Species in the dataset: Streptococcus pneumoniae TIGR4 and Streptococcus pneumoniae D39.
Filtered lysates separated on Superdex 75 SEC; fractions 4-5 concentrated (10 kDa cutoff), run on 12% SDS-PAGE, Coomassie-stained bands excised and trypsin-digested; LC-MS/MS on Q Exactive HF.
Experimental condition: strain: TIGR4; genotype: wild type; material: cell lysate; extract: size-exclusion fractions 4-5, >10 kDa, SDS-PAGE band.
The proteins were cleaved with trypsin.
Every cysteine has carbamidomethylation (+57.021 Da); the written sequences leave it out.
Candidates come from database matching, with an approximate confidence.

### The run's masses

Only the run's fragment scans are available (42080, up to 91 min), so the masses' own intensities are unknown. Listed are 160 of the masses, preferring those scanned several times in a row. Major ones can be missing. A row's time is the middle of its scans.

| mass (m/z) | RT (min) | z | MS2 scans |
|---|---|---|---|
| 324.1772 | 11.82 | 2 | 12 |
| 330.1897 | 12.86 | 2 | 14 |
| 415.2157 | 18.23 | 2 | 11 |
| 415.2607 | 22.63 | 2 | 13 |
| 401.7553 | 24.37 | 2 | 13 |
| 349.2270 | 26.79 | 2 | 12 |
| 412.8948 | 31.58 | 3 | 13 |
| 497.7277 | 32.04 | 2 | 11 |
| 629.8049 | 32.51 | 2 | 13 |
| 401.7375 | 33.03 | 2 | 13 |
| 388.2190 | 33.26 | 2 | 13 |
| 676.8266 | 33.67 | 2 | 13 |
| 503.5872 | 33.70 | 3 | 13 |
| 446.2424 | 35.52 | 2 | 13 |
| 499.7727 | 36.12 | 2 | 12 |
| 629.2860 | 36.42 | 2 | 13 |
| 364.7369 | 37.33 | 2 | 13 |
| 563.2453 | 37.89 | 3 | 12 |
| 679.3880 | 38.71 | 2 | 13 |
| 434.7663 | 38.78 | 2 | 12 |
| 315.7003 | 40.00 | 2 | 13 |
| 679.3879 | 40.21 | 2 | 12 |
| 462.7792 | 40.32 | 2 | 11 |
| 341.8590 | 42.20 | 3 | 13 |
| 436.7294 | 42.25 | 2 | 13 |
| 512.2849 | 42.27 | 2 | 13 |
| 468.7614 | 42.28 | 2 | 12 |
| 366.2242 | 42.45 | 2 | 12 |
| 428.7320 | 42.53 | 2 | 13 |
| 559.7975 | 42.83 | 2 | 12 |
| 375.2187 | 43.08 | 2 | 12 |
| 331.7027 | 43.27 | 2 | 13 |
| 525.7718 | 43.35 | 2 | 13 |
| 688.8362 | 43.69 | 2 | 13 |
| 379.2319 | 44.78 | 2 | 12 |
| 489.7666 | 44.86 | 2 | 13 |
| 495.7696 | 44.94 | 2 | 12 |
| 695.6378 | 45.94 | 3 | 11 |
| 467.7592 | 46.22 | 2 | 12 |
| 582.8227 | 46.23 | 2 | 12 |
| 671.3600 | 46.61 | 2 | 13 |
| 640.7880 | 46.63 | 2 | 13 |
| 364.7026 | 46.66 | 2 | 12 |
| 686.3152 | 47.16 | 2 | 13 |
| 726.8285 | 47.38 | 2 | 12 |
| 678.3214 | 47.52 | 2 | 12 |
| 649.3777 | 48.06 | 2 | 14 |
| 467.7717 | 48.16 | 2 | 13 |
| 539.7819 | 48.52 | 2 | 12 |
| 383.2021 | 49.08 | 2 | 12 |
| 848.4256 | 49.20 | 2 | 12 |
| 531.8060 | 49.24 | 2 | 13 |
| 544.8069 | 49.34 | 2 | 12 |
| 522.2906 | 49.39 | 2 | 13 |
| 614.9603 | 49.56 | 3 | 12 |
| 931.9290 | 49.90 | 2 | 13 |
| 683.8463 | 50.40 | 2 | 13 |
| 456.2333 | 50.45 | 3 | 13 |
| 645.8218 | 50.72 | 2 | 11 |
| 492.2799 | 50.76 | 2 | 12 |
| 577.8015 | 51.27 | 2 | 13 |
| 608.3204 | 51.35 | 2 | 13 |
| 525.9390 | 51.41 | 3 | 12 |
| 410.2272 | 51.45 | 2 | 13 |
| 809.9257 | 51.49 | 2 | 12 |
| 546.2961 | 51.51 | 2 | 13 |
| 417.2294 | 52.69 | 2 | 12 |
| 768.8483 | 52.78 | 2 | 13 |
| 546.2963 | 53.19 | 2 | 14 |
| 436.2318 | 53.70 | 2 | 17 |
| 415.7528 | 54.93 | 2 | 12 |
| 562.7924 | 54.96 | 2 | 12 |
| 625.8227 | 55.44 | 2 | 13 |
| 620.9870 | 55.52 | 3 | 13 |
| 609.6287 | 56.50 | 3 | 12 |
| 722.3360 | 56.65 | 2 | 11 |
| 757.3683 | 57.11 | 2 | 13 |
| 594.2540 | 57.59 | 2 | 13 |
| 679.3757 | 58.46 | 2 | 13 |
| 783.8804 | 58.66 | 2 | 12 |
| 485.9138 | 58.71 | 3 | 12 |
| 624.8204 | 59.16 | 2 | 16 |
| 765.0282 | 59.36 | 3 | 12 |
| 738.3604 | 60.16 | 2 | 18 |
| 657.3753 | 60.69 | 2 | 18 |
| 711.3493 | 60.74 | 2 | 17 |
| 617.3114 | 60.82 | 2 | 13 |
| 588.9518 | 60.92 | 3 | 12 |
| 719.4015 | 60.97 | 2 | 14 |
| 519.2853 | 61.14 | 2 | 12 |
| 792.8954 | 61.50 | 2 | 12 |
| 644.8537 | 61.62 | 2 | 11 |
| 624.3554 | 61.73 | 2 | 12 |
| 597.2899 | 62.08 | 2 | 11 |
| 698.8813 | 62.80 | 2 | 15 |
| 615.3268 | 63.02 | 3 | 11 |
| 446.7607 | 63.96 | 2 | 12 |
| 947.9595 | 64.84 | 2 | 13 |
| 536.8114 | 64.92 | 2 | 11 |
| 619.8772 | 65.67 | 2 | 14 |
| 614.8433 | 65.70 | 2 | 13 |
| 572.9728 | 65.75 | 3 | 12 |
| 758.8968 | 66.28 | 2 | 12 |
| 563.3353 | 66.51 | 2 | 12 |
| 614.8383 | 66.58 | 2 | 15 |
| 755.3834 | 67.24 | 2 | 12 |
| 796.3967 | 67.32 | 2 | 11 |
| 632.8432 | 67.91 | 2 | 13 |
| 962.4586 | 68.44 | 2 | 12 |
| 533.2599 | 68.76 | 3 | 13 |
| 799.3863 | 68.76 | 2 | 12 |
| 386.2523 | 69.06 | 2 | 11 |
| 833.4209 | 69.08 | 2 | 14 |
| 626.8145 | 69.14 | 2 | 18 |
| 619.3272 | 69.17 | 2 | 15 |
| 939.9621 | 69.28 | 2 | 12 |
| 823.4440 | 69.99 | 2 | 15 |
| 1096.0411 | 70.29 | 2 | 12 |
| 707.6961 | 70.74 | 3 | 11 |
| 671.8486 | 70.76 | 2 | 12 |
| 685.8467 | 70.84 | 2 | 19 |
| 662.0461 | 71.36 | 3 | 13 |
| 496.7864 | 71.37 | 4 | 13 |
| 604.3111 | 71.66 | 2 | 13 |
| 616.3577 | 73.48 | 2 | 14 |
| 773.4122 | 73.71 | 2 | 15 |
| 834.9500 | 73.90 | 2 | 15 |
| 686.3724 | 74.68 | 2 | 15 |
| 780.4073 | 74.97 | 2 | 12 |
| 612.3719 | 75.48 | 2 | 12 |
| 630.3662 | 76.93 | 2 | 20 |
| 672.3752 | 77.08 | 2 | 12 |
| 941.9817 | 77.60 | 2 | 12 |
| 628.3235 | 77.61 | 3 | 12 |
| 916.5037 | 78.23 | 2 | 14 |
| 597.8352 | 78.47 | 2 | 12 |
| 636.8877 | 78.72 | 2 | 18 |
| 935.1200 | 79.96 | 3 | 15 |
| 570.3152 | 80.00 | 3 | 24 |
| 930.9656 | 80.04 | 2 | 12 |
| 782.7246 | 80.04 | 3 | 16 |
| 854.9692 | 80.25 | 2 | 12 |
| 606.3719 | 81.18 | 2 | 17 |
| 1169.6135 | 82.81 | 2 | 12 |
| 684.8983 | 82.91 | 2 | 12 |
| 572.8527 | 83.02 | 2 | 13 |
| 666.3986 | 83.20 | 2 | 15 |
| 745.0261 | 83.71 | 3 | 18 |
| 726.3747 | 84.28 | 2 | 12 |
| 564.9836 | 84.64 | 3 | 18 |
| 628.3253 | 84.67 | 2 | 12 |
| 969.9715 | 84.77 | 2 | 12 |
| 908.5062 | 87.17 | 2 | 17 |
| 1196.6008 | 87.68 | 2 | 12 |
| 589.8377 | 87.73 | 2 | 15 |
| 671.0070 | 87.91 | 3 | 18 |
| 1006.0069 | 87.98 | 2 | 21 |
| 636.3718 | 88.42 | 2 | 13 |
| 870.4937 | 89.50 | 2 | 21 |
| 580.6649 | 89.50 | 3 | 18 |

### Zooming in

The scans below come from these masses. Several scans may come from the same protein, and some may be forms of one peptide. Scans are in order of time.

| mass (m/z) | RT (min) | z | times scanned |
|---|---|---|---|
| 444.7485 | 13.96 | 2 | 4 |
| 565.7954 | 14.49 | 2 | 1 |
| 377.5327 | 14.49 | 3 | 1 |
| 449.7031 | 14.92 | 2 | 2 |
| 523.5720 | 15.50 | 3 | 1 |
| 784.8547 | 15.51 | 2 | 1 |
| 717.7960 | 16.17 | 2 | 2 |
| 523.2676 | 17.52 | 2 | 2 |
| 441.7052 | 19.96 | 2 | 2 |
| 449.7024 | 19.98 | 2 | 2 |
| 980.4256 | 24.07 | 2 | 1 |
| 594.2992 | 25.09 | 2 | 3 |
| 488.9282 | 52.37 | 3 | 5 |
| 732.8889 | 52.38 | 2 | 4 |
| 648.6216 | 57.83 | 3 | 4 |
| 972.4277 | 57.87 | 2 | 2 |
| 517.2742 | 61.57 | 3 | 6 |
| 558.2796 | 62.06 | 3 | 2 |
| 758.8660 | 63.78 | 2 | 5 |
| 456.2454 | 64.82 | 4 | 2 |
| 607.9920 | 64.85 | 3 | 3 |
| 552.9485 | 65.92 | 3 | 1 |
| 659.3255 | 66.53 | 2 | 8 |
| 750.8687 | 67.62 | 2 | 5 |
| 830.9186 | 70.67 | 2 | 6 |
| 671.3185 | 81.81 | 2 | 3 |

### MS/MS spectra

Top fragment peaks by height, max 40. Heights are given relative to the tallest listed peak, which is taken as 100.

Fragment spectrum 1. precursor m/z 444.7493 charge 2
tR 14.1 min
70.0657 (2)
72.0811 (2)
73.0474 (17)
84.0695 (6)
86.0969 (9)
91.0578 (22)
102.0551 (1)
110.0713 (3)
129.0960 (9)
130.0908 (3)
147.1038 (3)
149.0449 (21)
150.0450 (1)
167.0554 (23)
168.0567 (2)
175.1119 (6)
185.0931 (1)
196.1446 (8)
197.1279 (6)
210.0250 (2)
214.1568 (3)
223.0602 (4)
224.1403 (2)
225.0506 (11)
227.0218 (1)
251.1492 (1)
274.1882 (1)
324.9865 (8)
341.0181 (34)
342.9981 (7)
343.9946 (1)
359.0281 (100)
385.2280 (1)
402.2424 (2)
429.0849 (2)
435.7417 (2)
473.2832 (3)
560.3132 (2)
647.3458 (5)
Proposed sequence: QLSSAQVR (high)
Fragment ions: {"274.1882": "y2+", "402.2424": "y3+", "473.2832": "y4+", "560.3132": "y5+", "647.3458": "y6+", "224.1403": "b2-H2O+", "214.1568": "a2+", "435.7417": "p-H2O++", "72.0811": "immonium V", "86.0969": "immonium L/I"}

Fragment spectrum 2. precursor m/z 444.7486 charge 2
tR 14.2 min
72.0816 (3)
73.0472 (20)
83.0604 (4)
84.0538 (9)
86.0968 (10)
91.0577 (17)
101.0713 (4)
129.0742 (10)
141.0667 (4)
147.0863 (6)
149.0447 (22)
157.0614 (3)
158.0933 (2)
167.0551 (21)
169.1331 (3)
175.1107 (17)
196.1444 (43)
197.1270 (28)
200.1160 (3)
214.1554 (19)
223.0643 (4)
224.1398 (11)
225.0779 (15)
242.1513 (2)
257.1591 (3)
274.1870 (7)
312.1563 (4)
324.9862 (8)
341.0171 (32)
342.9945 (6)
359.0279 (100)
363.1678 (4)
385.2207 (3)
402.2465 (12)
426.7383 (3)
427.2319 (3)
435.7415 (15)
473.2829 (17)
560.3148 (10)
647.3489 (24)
Same precursor as scan 1 and at about the same time. Recurring here: that scan's y2+, y3+, y4+, y5+ and y6+.
Proposed sequence: QLSSAQVR (very high)
Fragment ions: {"274.1870": "y2+", "402.2465": "y3+", "473.2829": "y4+", "560.3148": "y5+", "647.3489": "y6+", "242.1513": "b2+", "158.0933": "y1-NH3+", "257.1591": "y2-NH3+", "385.2207": "y3-NH3+", "224.1398": "b2-H2O+", "312.1563": "b3-NH3+", "101.0713": "a1+", "214.1554": "a2+", "435.7415": "p-H2O++", "72.0816": "immonium V", "86.0968": "immonium L/I"}

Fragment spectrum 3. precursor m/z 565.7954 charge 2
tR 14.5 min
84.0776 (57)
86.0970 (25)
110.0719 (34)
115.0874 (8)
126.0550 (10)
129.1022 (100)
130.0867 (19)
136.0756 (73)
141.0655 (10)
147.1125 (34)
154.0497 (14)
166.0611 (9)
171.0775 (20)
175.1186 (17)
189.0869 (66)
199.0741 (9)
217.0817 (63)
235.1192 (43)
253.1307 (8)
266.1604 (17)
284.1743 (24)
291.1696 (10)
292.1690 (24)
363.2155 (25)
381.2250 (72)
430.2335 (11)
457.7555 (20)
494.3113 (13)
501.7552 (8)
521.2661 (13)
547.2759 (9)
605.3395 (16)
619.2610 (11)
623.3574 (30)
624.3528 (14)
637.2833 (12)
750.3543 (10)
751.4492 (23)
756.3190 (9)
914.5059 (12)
Proposed sequence: SEYKELPHK (very high)
Fragment ions: {"147.1125": "y1+", "284.1743": "y2+", "381.2250": "y3+", "494.3113": "y4+", "623.3574": "y5+", "751.4492": "y6+", "914.5059": "y7+", "457.7555": "y7++", "217.0817": "b2+", "637.2833": "b5+", "750.3543": "b6+", "129.1022": "y1-H2O+", "130.0867": "y1-NH3+", "266.1604": "y2-H2O+", "363.2155": "y3-H2O+", "605.3395": "y5-H2O+", "199.0741": "b2-H2O+", "619.2610": "b5-H2O+", "189.0869": "a2+", "235.1192": "internal-PH", "86.0970": "immonium L/I", "110.0719": "immonium H", "136.0756": "immonium Y"}

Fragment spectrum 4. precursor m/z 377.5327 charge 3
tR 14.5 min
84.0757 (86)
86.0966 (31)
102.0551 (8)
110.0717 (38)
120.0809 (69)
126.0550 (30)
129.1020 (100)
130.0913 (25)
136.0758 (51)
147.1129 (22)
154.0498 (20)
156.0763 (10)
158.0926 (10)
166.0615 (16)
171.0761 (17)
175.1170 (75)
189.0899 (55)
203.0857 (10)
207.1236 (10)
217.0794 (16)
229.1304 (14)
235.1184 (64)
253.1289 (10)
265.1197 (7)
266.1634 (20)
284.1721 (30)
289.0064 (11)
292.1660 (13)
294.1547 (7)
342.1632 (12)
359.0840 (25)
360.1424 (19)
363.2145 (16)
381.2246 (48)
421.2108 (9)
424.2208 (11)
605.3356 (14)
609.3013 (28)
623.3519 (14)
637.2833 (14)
Same neutral mass as scan 3, at another charge and at about the same time. Shared peaks include scan 3's b2+, b5+, y1+, y2+, y3+ and y5+.
Proposed sequence: SEYKELPHK (very high)
Fragment ions: {"147.1129": "y1+", "284.1721": "y2+", "381.2246": "y3+", "623.3519": "y5+", "217.0794": "b2+", "637.2833": "b5+", "129.1020": "y1-H2O+", "266.1634": "y2-H2O+", "363.2145": "y3-H2O+", "605.3356": "y5-H2O+", "189.0899": "a2+", "421.2108": "internal-EYK", "86.0966": "immonium L/I", "102.0551": "immonium E", "110.0717": "immonium H", "136.0758": "immonium Y"}

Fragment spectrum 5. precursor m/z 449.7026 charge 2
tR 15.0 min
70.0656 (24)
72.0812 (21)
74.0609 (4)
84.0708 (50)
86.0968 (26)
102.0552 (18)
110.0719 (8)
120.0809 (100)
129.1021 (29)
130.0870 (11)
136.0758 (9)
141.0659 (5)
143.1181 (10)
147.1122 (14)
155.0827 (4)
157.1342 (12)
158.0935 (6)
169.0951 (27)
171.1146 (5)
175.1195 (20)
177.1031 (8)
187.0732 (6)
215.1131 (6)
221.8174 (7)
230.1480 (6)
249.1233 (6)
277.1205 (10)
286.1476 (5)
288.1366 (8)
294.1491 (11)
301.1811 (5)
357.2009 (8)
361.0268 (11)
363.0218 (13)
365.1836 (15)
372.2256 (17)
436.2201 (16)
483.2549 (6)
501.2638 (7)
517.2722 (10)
Proposed sequence: EGFEAAM(ox)K (very high)
Fragment ions: {"147.1122": "y1+", "294.1491": "y2+", "365.1836": "y3+", "436.2201": "y4+", "187.0732": "b2+", "129.1021": "y1-H2O+", "130.0870": "y1-NH3+", "230.1480": "y2-CH4SO+", "277.1205": "y2-NH3+", "372.2256": "y4-CH4SO+", "501.2638": "y5-CH4SO+", "102.0552": "a1+", "120.0809": "immonium F"}

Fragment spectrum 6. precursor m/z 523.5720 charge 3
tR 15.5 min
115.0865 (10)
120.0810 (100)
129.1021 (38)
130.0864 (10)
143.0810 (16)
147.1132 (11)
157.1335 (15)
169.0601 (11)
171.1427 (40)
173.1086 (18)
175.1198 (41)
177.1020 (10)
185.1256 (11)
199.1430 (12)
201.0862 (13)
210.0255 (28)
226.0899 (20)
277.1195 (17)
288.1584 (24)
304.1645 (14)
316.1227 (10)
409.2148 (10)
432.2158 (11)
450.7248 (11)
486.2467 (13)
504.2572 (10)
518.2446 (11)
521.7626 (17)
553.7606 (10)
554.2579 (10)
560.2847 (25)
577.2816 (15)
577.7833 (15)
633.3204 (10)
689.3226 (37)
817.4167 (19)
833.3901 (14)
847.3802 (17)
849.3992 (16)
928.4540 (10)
Proposed sequence: EGFEAAM(ox)KEQQER (very high)
Fragment ions: {"175.1198": "y1+", "304.1645": "y2+", "432.2158": "y3+", "560.2847": "y4+", "689.3226": "y5+", "817.4167": "y6+", "409.2148": "y6++", "518.2446": "y8++", "553.7606": "y9++", "486.2467": "y8-CH4SO++", "169.0601": "b2-H2O+", "120.0810": "immonium F", "554.2579": "y9++ M+1"}

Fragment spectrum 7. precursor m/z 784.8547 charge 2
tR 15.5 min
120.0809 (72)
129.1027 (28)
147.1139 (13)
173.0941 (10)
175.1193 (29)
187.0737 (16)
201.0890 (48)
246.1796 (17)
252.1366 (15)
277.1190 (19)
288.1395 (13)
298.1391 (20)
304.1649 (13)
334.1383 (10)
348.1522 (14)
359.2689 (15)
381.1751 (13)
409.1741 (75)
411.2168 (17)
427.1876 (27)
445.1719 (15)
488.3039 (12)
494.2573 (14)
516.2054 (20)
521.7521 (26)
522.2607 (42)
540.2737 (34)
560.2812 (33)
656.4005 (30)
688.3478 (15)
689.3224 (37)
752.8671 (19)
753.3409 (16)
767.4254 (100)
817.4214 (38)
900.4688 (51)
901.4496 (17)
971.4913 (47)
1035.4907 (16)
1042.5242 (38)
Same neutral mass as scan 6, in a different charge state and at about the same time. The peaks in common include that scan's y1+, y2+, y4+, y5+ and y6+.
Proposed sequence: EGFEAAM(ox)KEQQER (very high)
Fragment ions: {"175.1193": "y1+", "304.1649": "y2+", "560.2812": "y4+", "689.3224": "y5+", "817.4214": "y6+", "1035.4907": "y8+", "187.0737": "b2+", "334.1383": "b3+", "971.4913": "y8-CH4SO+", "1042.5242": "y9-CH4SO+", "445.1719": "b4-H2O+", "516.2054": "b5-H2O+", "120.0809": "immonium F"}

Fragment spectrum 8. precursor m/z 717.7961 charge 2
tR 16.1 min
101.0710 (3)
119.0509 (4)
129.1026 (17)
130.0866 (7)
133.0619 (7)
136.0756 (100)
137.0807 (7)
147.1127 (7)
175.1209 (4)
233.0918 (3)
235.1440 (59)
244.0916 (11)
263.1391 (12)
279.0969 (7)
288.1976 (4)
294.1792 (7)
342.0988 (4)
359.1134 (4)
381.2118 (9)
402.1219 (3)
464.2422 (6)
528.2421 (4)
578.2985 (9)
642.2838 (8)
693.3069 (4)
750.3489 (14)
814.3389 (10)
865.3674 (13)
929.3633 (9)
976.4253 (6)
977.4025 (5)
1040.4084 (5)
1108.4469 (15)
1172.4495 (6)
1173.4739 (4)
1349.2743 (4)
Proposed sequence: VYDQDGDNM(ox)SFK (very high)
Fragment ions: {"147.1127": "y1+", "294.1792": "y2+", "381.2118": "y3+", "528.2421": "y4+", "642.2838": "y5+", "814.3389": "y7+", "929.3633": "y8+", "1172.4495": "y10+", "263.1391": "b2+", "129.1026": "y1-H2O+", "130.0866": "y1-NH3+", "865.3674": "y8-CH4SO+", "1040.4084": "y9-NH3+", "1108.4469": "y10-CH4SO+", "235.1440": "a2+", "244.0916": "internal-DQ", "279.0969": "internal-YD", "402.1219": "internal-DGDN", "101.0710": "immonium Q", "136.0756": "immonium Y", "137.0807": "immonium Y M+1"}

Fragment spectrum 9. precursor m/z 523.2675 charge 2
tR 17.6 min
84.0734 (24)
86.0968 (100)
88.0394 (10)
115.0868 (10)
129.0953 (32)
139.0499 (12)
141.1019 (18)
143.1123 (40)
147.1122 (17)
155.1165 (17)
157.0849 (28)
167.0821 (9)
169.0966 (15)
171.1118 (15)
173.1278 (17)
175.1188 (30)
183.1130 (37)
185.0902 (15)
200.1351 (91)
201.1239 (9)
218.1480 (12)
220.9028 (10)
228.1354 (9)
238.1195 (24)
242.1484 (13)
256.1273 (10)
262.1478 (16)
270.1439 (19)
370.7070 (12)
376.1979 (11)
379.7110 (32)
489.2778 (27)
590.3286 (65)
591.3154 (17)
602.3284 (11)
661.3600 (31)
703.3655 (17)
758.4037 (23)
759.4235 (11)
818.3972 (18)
Proposed sequence: NIDTGAGLER (high)
Fragment ions: {"175.1188": "y1+", "602.3284": "y6+", "703.3655": "y7+", "818.3972": "y8+", "228.1354": "b2+", "86.0968": "immonium L/I", "88.0394": "immonium D"}

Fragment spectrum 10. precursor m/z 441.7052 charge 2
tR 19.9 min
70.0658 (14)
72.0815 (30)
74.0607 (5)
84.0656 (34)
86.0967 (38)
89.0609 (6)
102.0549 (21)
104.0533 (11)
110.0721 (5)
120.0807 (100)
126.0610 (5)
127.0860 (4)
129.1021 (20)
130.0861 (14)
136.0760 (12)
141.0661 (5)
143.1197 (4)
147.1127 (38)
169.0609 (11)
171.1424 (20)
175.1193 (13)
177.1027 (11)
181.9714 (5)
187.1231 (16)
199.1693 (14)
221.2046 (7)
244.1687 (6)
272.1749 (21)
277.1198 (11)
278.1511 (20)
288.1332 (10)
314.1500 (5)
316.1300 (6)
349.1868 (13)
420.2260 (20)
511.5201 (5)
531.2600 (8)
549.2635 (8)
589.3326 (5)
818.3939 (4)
Relative to scan 5, the neutral mass is about 15.99 Da lighter. Shared peaks include that scan's y1+. Moved by the same mass: scan 5's y2+ to 278.1511, y3+ to 349.1868, y4+ to 420.2260.
Proposed sequence: EGFEAAMK (very high)
Fragment ions: {"147.1127": "y1+", "278.1511": "y2+", "349.1868": "y3+", "420.2260": "y4+", "549.2635": "y5+", "129.1021": "y1-H2O+", "130.0861": "y1-NH3+", "531.2600": "y5-H2O+", "169.0609": "b2-H2O+", "316.1300": "b3-H2O+", "102.0549": "a1+", "104.0533": "immonium M", "120.0807": "immonium F"}

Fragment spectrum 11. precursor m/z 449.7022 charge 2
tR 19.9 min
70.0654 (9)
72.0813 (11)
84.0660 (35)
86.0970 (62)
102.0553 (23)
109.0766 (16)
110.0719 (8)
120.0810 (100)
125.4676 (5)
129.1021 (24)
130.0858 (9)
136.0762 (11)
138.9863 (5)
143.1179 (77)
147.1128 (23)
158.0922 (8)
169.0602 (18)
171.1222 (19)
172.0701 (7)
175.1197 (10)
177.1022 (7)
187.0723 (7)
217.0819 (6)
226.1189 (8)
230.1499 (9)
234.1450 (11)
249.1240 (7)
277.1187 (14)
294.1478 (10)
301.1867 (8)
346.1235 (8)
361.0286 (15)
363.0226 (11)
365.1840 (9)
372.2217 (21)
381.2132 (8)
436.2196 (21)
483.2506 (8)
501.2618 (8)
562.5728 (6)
The same precursor as scan 5, but 5 min later. Shared peaks include scan 5's b2+, y1+, y2+, y3+ and y4+.
Proposed sequence: EGFEAAM(ox)K (very high)
Fragment ions: {"147.1128": "y1+", "294.1478": "y2+", "365.1840": "y3+", "436.2196": "y4+", "187.0723": "b2+", "129.1021": "y1-H2O+", "130.0858": "y1-NH3+", "230.1499": "y2-CH4SO+", "277.1187": "y2-NH3+", "301.1867": "y3-CH4SO+", "372.2217": "y4-CH4SO+", "169.0602": "b2-H2O+", "102.0553": "a1+", "120.0810": "immonium F"}

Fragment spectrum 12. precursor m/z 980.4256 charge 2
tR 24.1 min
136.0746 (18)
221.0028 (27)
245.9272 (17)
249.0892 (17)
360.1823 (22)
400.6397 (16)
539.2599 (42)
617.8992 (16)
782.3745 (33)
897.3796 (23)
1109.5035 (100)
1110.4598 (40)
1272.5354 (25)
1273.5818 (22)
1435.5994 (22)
Proposed sequence: LYM(ox)TYYPDDKDSYNR (high)
Fragment ions: {"539.2599": "y4+", "782.3745": "y6+", "1109.5035": "y9+", "1272.5354": "y10+", "1435.5994": "y11+", "249.0892": "internal-M(ox)T", "136.0746": "immonium Y"}

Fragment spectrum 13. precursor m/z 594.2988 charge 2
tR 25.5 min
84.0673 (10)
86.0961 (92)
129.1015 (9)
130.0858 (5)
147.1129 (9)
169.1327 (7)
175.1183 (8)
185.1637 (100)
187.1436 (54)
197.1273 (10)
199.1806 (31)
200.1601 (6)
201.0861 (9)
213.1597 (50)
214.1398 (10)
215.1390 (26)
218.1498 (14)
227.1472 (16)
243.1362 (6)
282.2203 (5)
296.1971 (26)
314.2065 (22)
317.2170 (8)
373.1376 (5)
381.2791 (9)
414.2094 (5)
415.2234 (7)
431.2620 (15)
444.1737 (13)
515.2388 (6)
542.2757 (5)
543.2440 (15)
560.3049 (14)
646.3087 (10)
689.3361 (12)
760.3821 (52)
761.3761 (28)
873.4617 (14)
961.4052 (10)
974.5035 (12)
Proposed sequence: LLAEDIENDR (high)
Fragment ions: {"175.1183": "y1+", "646.3087": "y5+", "961.4052": "y8+", "542.2757": "b5+", "199.1806": "a2+", "86.0961": "immonium L/I"}
Probably co-isolated: VLTIAEENVAK (2+, m/z 593.84): y1+ 147.1129, b2+ 213.1597, y2+ 218.1498, b3+ 314.2065, y3+ 317.2170, y4+ 431.2620, y5+ 560.3049, y7+ 760.3821, y8+ 873.4617

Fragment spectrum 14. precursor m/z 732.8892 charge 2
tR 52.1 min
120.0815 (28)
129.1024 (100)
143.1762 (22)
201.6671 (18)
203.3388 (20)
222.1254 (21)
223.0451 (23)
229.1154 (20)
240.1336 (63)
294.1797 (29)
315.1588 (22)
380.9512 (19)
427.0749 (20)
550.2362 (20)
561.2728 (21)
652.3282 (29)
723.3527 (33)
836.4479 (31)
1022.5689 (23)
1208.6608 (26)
Proposed sequence: EKGQSVIAGSDVFK (high)
Fragment ions: {"294.1797": "y2+", "652.3282": "y6+", "836.4479": "y8+", "129.1024": "y1-H2O+", "240.1336": "b2-H2O+", "120.0815": "immonium F"}

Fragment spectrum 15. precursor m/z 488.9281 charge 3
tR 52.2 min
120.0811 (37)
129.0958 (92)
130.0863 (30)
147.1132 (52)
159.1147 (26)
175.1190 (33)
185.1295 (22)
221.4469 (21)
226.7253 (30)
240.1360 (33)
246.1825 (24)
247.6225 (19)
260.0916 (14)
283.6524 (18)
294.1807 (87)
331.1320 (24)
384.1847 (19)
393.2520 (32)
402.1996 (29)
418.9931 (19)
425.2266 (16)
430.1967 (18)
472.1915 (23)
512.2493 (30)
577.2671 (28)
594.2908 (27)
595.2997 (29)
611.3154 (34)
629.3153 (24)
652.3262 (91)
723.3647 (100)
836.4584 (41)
The same neutral mass as scan 14, at another charge and at about the same time. Recurring here: scan 14's y2+, y6+ and y8+.
Proposed sequence: EKGQSVIAGSDVFK (very high)
Fragment ions: {"147.1132": "y1+", "294.1807": "y2+", "393.2520": "y3+", "595.2997": "y5+", "652.3262": "y6+", "723.3647": "y7+", "836.4584": "y8+", "629.3153": "b6+", "130.0863": "y1-NH3+", "240.1360": "b2-H2O+", "512.2493": "b5-H2O+", "611.3154": "b6-H2O+", "185.1295": "internal-IA", "120.0811": "immonium F"}

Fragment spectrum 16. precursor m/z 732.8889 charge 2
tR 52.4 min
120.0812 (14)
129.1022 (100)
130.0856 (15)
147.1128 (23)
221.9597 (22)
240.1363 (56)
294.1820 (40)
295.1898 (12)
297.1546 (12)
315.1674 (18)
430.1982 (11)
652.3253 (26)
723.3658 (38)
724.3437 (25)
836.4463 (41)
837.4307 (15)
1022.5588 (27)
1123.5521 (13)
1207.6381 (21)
The same precursor as scan 14 and at about the same time. Recurring here: scan 14's y2+, y6+ and y8+.
Proposed sequence: EKGQSVIAGSDVFK (very high)
Fragment ions: {"147.1128": "y1+", "294.1820": "y2+", "652.3253": "y6+", "723.3658": "y7+", "836.4463": "y8+", "1022.5588": "y10+", "1207.6381": "y12+", "315.1674": "b3+", "129.1022": "y1-H2O+", "130.0856": "y1-NH3+", "240.1363": "b2-H2O+", "297.1546": "b3-H2O+", "120.0812": "immonium F"}

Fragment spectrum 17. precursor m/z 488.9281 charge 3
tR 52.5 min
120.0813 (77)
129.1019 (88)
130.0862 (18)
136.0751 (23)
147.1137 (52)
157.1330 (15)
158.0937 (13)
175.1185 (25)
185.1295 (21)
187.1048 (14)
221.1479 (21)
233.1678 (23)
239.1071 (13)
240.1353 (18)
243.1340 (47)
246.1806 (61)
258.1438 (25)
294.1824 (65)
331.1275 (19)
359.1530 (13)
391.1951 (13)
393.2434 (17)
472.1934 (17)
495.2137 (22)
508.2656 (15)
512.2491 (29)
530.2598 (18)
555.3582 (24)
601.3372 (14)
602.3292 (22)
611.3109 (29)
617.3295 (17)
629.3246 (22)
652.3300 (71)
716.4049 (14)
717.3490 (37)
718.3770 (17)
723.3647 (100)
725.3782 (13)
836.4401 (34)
Same precursor as scan 15 and at about the same time. The peaks in common include scan 15's b6+, y1+, y2+, y3+, y6+, y7+ and y8+.
Proposed sequence: EKGQSVIAGSDVFK (very high)
Fragment ions: {"147.1137": "y1+", "294.1824": "y2+", "393.2434": "y3+", "652.3300": "y6+", "723.3647": "y7+", "836.4401": "y8+", "258.1438": "b2+", "530.2598": "b5+", "629.3246": "b6+", "129.1019": "y1-H2O+", "130.0862": "y1-NH3+", "240.1353": "b2-H2O+", "512.2491": "b5-H2O+", "611.3109": "b6-H2O+", "725.3782": "b7-NH3+", "157.1330": "internal-IA-CO", "185.1295": "internal-IA", "359.1530": "internal-GSDV", "120.0813": "immonium F"}

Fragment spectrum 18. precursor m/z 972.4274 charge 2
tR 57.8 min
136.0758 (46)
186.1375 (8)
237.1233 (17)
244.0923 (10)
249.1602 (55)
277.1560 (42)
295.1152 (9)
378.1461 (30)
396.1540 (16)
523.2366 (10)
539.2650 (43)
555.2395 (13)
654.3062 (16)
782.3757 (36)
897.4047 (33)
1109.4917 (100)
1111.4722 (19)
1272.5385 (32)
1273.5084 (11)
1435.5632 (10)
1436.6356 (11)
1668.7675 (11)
Against scan 12, the neutral mass is about 16.00 Da lighter. The peaks in common include that scan's y4+, y6+, y9+ and y10+.
Proposed sequence: LYMTYYPDDKDSYNR (high)
Fragment ions: {"539.2650": "y4+", "782.3757": "y6+", "897.4047": "y7+", "1109.4917": "y9+", "555.2395": "y9++", "1272.5385": "y10+", "277.1560": "b2+", "654.3062": "b5-H2O+", "249.1602": "a2+", "136.0758": "immonium Y"}

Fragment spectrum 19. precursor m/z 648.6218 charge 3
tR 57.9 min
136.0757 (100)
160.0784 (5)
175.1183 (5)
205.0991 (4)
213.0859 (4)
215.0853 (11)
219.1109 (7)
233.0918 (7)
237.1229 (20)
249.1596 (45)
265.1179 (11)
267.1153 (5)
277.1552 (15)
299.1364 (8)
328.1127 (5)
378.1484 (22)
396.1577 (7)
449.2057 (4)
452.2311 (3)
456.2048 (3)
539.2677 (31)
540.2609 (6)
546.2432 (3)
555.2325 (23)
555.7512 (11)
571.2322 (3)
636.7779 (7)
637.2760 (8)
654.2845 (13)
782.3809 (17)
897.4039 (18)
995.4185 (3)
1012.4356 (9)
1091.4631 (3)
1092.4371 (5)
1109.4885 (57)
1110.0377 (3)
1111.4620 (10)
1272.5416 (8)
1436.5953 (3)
The same neutral mass as scan 18, in a different charge state and at about the same time. Recurring here: scan 18's b2+, y6+, y7+, y9+ and y10+.
Proposed sequence: LYMTYYPDDKDSYNR (very high)
Fragment ions: {"175.1183": "y1+", "452.2311": "y3+", "654.2845": "y5+", "782.3809": "y6+", "897.4039": "y7+", "449.2057": "y7++", "1012.4356": "y8+", "1109.4885": "y9+", "1272.5416": "y10+", "636.7779": "y10++", "277.1552": "b2+", "995.4185": "y8-NH3+", "1091.4631": "y9-H2O+", "546.2432": "y9-H2O++", "637.2760": "b10-NH3++", "249.1596": "a2+", "213.0859": "internal-PD", "237.1229": "internal-TY-CO", "265.1179": "internal-TY", "328.1127": "internal-PDD", "378.1484": "internal-YMT-H2O", "396.1577": "internal-YMT", "571.2322": "internal-PDDKD", "136.0757": "immonium Y"}

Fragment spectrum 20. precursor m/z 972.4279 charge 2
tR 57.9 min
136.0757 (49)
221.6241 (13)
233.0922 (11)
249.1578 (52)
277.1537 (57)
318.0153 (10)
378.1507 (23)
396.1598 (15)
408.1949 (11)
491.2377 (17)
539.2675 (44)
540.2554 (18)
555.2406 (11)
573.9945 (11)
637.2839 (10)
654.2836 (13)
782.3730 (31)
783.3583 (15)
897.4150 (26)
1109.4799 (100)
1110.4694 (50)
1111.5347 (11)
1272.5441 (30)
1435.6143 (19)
Same precursor as scan 18 and at about the same time. The peaks in common include scan 18's b2+, y4+, y6+, y7+, y9+, y9++ and y10+.
Proposed sequence: LYMTYYPDDKDSYNR (very high)
Fragment ions: {"539.2675": "y4+", "654.2836": "y5+", "782.3730": "y6+", "897.4150": "y7+", "1109.4799": "y9+", "555.2406": "y9++", "1272.5441": "y10+", "1435.6143": "y11+", "277.1537": "b2+", "408.1949": "b3+", "491.2377": "b4-H2O+", "637.2839": "b10-NH3++", "249.1578": "a2+", "396.1598": "internal-YMT", "136.0757": "immonium Y"}

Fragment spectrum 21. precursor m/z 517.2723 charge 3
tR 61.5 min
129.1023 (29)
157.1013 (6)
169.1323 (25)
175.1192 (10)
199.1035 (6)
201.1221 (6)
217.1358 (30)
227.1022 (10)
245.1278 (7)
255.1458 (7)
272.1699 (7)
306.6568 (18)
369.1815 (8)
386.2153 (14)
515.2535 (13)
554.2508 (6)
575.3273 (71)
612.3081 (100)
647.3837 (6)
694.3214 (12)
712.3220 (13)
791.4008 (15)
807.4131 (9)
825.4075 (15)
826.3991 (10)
Proposed sequence: KYFDGTIIPENPR (very high)
Fragment ions: {"175.1192": "y1+", "272.1699": "y2+", "386.2153": "y3+", "515.2535": "y4+", "612.3081": "y5+", "306.6568": "y5++", "554.2508": "b4+", "712.3220": "b6+", "825.4075": "b7+", "255.1458": "y2-NH3+", "369.1815": "y3-NH3+", "694.3214": "b6-H2O+", "807.4131": "b7-H2O+", "227.1022": "internal-PE"}

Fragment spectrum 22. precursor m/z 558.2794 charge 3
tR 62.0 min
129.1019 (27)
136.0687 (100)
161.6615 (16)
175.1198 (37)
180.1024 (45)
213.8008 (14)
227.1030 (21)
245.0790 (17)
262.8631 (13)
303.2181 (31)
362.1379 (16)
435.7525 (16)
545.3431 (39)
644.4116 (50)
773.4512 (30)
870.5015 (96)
Proposed sequence: IM(ox)ESYYPEVLEKR (very high)
Fragment ions: {"175.1198": "y1+", "303.2181": "y2+", "545.3431": "y4+", "644.4116": "y5+", "773.4512": "y6+", "870.5015": "y7+", "435.7525": "y7++", "227.1030": "internal-PE"}

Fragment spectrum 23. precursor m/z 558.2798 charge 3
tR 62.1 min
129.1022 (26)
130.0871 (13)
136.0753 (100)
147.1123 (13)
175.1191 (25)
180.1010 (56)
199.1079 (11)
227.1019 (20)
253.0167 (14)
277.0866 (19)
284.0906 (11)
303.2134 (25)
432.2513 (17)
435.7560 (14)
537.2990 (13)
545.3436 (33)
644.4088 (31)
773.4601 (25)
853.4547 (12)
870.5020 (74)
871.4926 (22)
The same precursor as scan 22 and at about the same time. The peaks in common include that scan's y1+, y2+, y4+, y5+, y6+, y7+ and y7++.
Proposed sequence: IM(ox)ESYYPEVLEKR (very high)
Fragment ions: {"175.1191": "y1+", "303.2134": "y2+", "432.2513": "y3+", "545.3436": "y4+", "644.4088": "y5+", "773.4601": "y6+", "870.5020": "y7+", "435.7560": "y7++", "199.1079": "internal-PE-CO", "227.1019": "internal-PE", "277.0866": "internal-M(ox)E", "136.0753": "immonium Y"}

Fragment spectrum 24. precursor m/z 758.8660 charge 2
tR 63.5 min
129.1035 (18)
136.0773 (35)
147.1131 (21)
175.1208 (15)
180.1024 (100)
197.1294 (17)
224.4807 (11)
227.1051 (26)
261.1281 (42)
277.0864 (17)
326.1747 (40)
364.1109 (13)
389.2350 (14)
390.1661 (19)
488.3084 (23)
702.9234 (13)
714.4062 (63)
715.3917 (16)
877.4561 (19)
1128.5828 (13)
Against scan 22, the neutral mass is about 156.10 Da lighter. Moved by the same mass: that scan's y4+ to 389.2350 (y3+ here), y5+ to 488.3084 (y4+ here), y7+ to 714.4062 (y6+ here).
Proposed sequence: IM(ox)ESYYPEVLEK (very high)
Fragment ions: {"147.1131": "y1+", "389.2350": "y3+", "488.3084": "y4+", "714.4062": "y6+", "877.4561": "y7+", "261.1281": "b2+", "390.1661": "b3+", "129.1035": "y1-H2O+", "197.1294": "b2-CH4SO+", "227.1051": "internal-PE", "277.0864": "internal-M(ox)E", "136.0773": "immonium Y"}

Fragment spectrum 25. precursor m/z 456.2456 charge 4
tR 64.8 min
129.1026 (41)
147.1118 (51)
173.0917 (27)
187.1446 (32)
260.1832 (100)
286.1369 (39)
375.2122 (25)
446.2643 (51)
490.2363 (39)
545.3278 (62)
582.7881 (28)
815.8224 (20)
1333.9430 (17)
Proposed sequence: TLHSGQHFAQGIVADLK (high)
Fragment ions: {"147.1118": "y1+", "446.2643": "y4+", "545.3278": "y5+", "490.2363": "b9++", "582.7881": "b11++", "129.1026": "y1-H2O+", "187.1446": "a2+", "286.1369": "internal-VAD"}

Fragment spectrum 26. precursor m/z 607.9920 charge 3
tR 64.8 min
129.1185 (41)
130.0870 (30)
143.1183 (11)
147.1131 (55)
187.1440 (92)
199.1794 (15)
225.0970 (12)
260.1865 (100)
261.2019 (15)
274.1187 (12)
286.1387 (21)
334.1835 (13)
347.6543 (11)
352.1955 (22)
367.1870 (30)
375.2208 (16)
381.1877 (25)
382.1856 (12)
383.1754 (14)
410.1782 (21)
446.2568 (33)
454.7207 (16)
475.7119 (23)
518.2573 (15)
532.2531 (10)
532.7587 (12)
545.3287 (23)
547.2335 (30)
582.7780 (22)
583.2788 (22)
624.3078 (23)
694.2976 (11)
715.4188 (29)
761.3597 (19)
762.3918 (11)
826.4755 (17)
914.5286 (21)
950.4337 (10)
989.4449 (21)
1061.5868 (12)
Same neutral mass as scan 25, in a different charge state and at about the same time. The peaks in common include that scan's b11++, y1+, y4+ and y5+.
Proposed sequence: TLHSGQHFAQGIVADLK (very high)
Fragment ions: {"147.1131": "y1+", "375.2208": "y3+", "446.2568": "y4+", "545.3287": "y5+", "914.5286": "y9+", "1061.5868": "y10+", "352.1955": "b3+", "624.3078": "b6+", "761.3597": "b7+", "381.1877": "b7++", "454.7207": "b8++", "582.7780": "b11++", "130.0870": "y1-NH3+", "826.4755": "y8-NH3+", "334.1835": "b3-H2O+", "187.1440": "a2+", "225.0970": "internal-HS", "286.1387": "internal-VAD", "410.1782": "internal-HSGQ", "583.2788": "b11++ M+1"}

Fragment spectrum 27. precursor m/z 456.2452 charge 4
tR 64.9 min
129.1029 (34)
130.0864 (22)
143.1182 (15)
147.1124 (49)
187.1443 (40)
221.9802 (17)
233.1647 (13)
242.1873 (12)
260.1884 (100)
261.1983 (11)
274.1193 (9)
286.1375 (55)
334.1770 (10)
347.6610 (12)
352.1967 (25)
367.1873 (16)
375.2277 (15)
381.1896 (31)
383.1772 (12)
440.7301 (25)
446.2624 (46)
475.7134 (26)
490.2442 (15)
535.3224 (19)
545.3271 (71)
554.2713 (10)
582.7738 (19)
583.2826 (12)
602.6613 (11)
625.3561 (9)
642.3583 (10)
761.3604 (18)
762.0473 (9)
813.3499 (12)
Same precursor as scan 25 and at about the same time. Shared peaks include that scan's b9++, b11++, y1+, y4+ and y5+.
Proposed sequence: TLHSGQHFAQGIVADLK (very high)
Fragment ions: {"147.1124": "y1+", "375.2277": "y3+", "446.2624": "y4+", "545.3271": "y5+", "352.1967": "b3+", "761.3604": "b7+", "381.1896": "b7++", "490.2442": "b9++", "554.2713": "b10++", "582.7738": "b11++", "129.1029": "y1-H2O+", "130.0864": "y1-NH3+", "242.1873": "y2-H2O+", "187.1443": "a2+", "286.1375": "internal-VAD"}

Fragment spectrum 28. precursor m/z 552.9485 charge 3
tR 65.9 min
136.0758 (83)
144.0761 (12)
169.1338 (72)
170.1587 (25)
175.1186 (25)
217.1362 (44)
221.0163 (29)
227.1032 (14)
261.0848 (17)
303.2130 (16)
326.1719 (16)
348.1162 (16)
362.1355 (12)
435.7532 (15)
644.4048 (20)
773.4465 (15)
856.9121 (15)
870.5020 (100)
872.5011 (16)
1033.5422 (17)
Compared with scan 22, this peptide measures about 15.99 Da lighter. Recurring here: scan 22's y1+, y2+, y5+, y6+, y7+ and y7++.
Proposed sequence: IMESYYPEVLEKR (high)
Fragment ions: {"175.1186": "y1+", "303.2130": "y2+", "644.4048": "y5+", "773.4465": "y6+", "870.5020": "y7+", "435.7532": "y7++", "217.1362": "a2+", "227.1032": "internal-PE", "326.1719": "internal-PEV", "136.0758": "immonium Y"}

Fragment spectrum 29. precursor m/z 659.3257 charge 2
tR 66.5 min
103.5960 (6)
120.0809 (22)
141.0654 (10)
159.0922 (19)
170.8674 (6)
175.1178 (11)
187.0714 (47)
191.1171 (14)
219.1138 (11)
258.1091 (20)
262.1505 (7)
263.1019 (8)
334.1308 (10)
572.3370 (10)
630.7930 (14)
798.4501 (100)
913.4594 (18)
Proposed sequence: GEAFDPENIGLR (high)
Fragment ions: {"175.1178": "y1+", "798.4501": "y7+", "913.4594": "y8+", "187.0714": "b2+", "258.1091": "b3+", "191.1171": "internal-AF-CO", "219.1138": "internal-AF", "263.1019": "internal-FD", "120.0809": "immonium F"}

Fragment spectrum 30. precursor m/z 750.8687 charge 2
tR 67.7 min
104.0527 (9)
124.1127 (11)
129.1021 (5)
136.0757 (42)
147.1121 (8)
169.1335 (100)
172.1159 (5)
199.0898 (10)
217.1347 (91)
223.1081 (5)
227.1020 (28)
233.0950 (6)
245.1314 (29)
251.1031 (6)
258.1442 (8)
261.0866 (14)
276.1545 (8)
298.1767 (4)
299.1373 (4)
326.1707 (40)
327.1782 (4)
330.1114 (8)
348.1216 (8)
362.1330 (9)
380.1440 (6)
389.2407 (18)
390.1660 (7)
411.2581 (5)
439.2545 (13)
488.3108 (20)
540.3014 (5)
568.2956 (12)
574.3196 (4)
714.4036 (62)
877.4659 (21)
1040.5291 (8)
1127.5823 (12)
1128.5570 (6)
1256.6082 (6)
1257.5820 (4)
Compared with scan 24, the neutral mass is about 15.99 Da lighter. The peaks in common include that scan's y1+, y3+, y4+, y6+ and y7+. Shifted by that mass: scan 24's b2+ to 245.1314.
Proposed sequence: IMESYYPEVLEK (very high)
Fragment ions: {"147.1121": "y1+", "276.1545": "y2+", "389.2407": "y3+", "488.3108": "y4+", "714.4036": "y6+", "877.4659": "y7+", "1040.5291": "y8+", "1127.5823": "y9+", "1256.6082": "y10+", "245.1314": "b2+", "129.1021": "y1-H2O+", "258.1442": "y2-H2O+", "217.1347": "a2+", "223.1081": "internal-SY-CO", "227.1020": "internal-PE", "251.1031": "internal-SY", "326.1707": "internal-PEV", "330.1114": "internal-MES-H2O", "348.1216": "internal-MES", "362.1330": "internal-ESY-H2O", "380.1440": "internal-ESY", "390.1660": "internal-YPE", "439.2545": "internal-PEVL", "568.2956": "internal-PEVLE", "104.0527": "immonium M", "136.0757": "immonium Y"}

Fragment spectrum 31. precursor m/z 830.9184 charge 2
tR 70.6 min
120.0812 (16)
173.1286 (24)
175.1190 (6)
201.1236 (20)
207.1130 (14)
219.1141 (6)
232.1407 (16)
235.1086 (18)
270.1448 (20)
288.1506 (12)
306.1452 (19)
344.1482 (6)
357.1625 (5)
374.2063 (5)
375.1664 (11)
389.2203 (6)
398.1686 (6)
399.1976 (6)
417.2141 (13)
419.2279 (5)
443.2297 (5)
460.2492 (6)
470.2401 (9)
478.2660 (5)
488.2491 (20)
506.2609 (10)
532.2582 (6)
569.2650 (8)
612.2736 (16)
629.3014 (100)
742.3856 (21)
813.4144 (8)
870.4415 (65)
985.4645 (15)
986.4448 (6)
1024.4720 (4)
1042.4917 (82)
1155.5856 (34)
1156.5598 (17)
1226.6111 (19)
Proposed sequence: SLSFAIGDGALPGNEGR (very high)
Fragment ions: {"175.1190": "y1+", "232.1407": "y2+", "629.3014": "y6+", "742.3856": "y7+", "813.4144": "y8+", "870.4415": "y9+", "985.4645": "y10+", "1042.4917": "y11+", "1155.5856": "y12+", "1226.6111": "y13+", "201.1236": "b2+", "506.2609": "b5+", "612.2736": "y6-NH3+", "1024.4720": "y11-H2O+", "270.1448": "b3-H2O+", "417.2141": "b4-H2O+", "488.2491": "b5-H2O+", "173.1286": "a2+", "478.2660": "a5+", "207.1130": "internal-SF-CO", "219.1141": "internal-FA", "235.1086": "internal-SF", "306.1452": "internal-SFA", "389.2203": "internal-FAIG", "398.1686": "internal-PGNE", "419.2279": "internal-LSFA", "120.0812": "immonium F"}

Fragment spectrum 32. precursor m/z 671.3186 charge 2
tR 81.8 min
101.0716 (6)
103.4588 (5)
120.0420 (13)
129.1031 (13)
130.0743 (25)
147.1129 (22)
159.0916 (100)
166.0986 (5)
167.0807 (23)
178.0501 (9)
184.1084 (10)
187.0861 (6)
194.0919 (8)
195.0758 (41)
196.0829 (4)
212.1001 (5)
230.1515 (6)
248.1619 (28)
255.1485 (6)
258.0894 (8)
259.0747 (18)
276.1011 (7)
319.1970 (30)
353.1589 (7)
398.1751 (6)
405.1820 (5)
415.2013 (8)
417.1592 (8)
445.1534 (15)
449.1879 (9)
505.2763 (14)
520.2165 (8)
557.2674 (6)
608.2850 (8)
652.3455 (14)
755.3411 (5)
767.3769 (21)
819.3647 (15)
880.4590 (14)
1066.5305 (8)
Proposed sequence: QM(ox)WLDFWATK (very high)
Fragment ions: {"147.1129": "y1+", "248.1619": "y2+", "319.1970": "y3+", "505.2763": "y4+", "652.3455": "y5+", "767.3769": "y6+", "880.4590": "y7+", "1066.5305": "y8+", "276.1011": "b2+", "129.1031": "y1-H2O+", "230.1515": "y2-H2O+", "258.0894": "b2-H2O+", "259.0747": "b2-NH3+", "445.1534": "b3-NH3+", "101.0716": "a1+", "520.2165": "internal-DFWA", "159.0916": "immonium W"}

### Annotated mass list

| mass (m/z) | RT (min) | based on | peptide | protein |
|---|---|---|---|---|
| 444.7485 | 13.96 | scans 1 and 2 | QLSSAQVR | alaS |
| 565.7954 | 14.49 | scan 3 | SEYKELPHK | alaS |
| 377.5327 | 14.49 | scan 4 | SEYKELPHK | alaS |
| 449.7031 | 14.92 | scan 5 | EGFEAAM(ox)K | alaS |
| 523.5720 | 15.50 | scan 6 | EGFEAAM(ox)KEQQER | alaS |
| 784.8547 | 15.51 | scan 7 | EGFEAAM(ox)KEQQER | alaS |
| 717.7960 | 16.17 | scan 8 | VYDQDGDNM(ox)SFK | alaS |
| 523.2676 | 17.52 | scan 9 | NIDTGAGLER | alaS |
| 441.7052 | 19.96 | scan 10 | EGFEAAMK | alaS |
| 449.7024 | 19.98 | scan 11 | EGFEAAM(ox)K | alaS |
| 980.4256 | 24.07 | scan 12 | LYM(ox)TYYPDDKDSYNR | alaS |
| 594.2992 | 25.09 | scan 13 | LLAEDIENDR | alaS |
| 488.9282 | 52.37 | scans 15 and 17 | EKGQSVIAGSDVFK | a variant or close relative of alaS |
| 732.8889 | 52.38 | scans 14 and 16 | EKGQSVIAGSDVFK | a variant or close relative of alaS |
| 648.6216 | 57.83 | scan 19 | LYMTYYPDDKDSYNR | alaS |
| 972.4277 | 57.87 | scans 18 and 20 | LYMTYYPDDKDSYNR | alaS |
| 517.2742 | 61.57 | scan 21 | KYFDGTIIPENPR | alaS |
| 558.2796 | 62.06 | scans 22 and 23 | IM(ox)ESYYPEVLEKR | alaS |
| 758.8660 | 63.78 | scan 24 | IM(ox)ESYYPEVLEK | alaS |
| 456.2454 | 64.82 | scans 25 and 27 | TLHSGQHFAQGIVADLK | alaS |
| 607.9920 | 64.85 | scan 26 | TLHSGQHFAQGIVADLK | alaS |
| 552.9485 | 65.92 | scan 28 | IMESYYPEVLEKR | alaS |
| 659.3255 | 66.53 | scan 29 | GEAFDPENIGLR | alaS |
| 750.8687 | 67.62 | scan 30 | IMESYYPEVLEK | alaS |
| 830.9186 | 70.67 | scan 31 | SLSFAIGDGALPGNEGR | alaS |
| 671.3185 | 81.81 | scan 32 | QM(ox)WLDFWATK | alaS |

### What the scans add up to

- Scans 1, 2, 3, 4, 5, 6, 7, 8, 9, 10, 11, 12, 13, 14, 15, 16, 17, 18, 19, 20, 21, 22, 23, 24, 25, 26, 27, 28, 29, 30, 31 and 32: 16 peptides of Alanine--tRNA ligase (alaS, Q04JW5) or of its close relatives.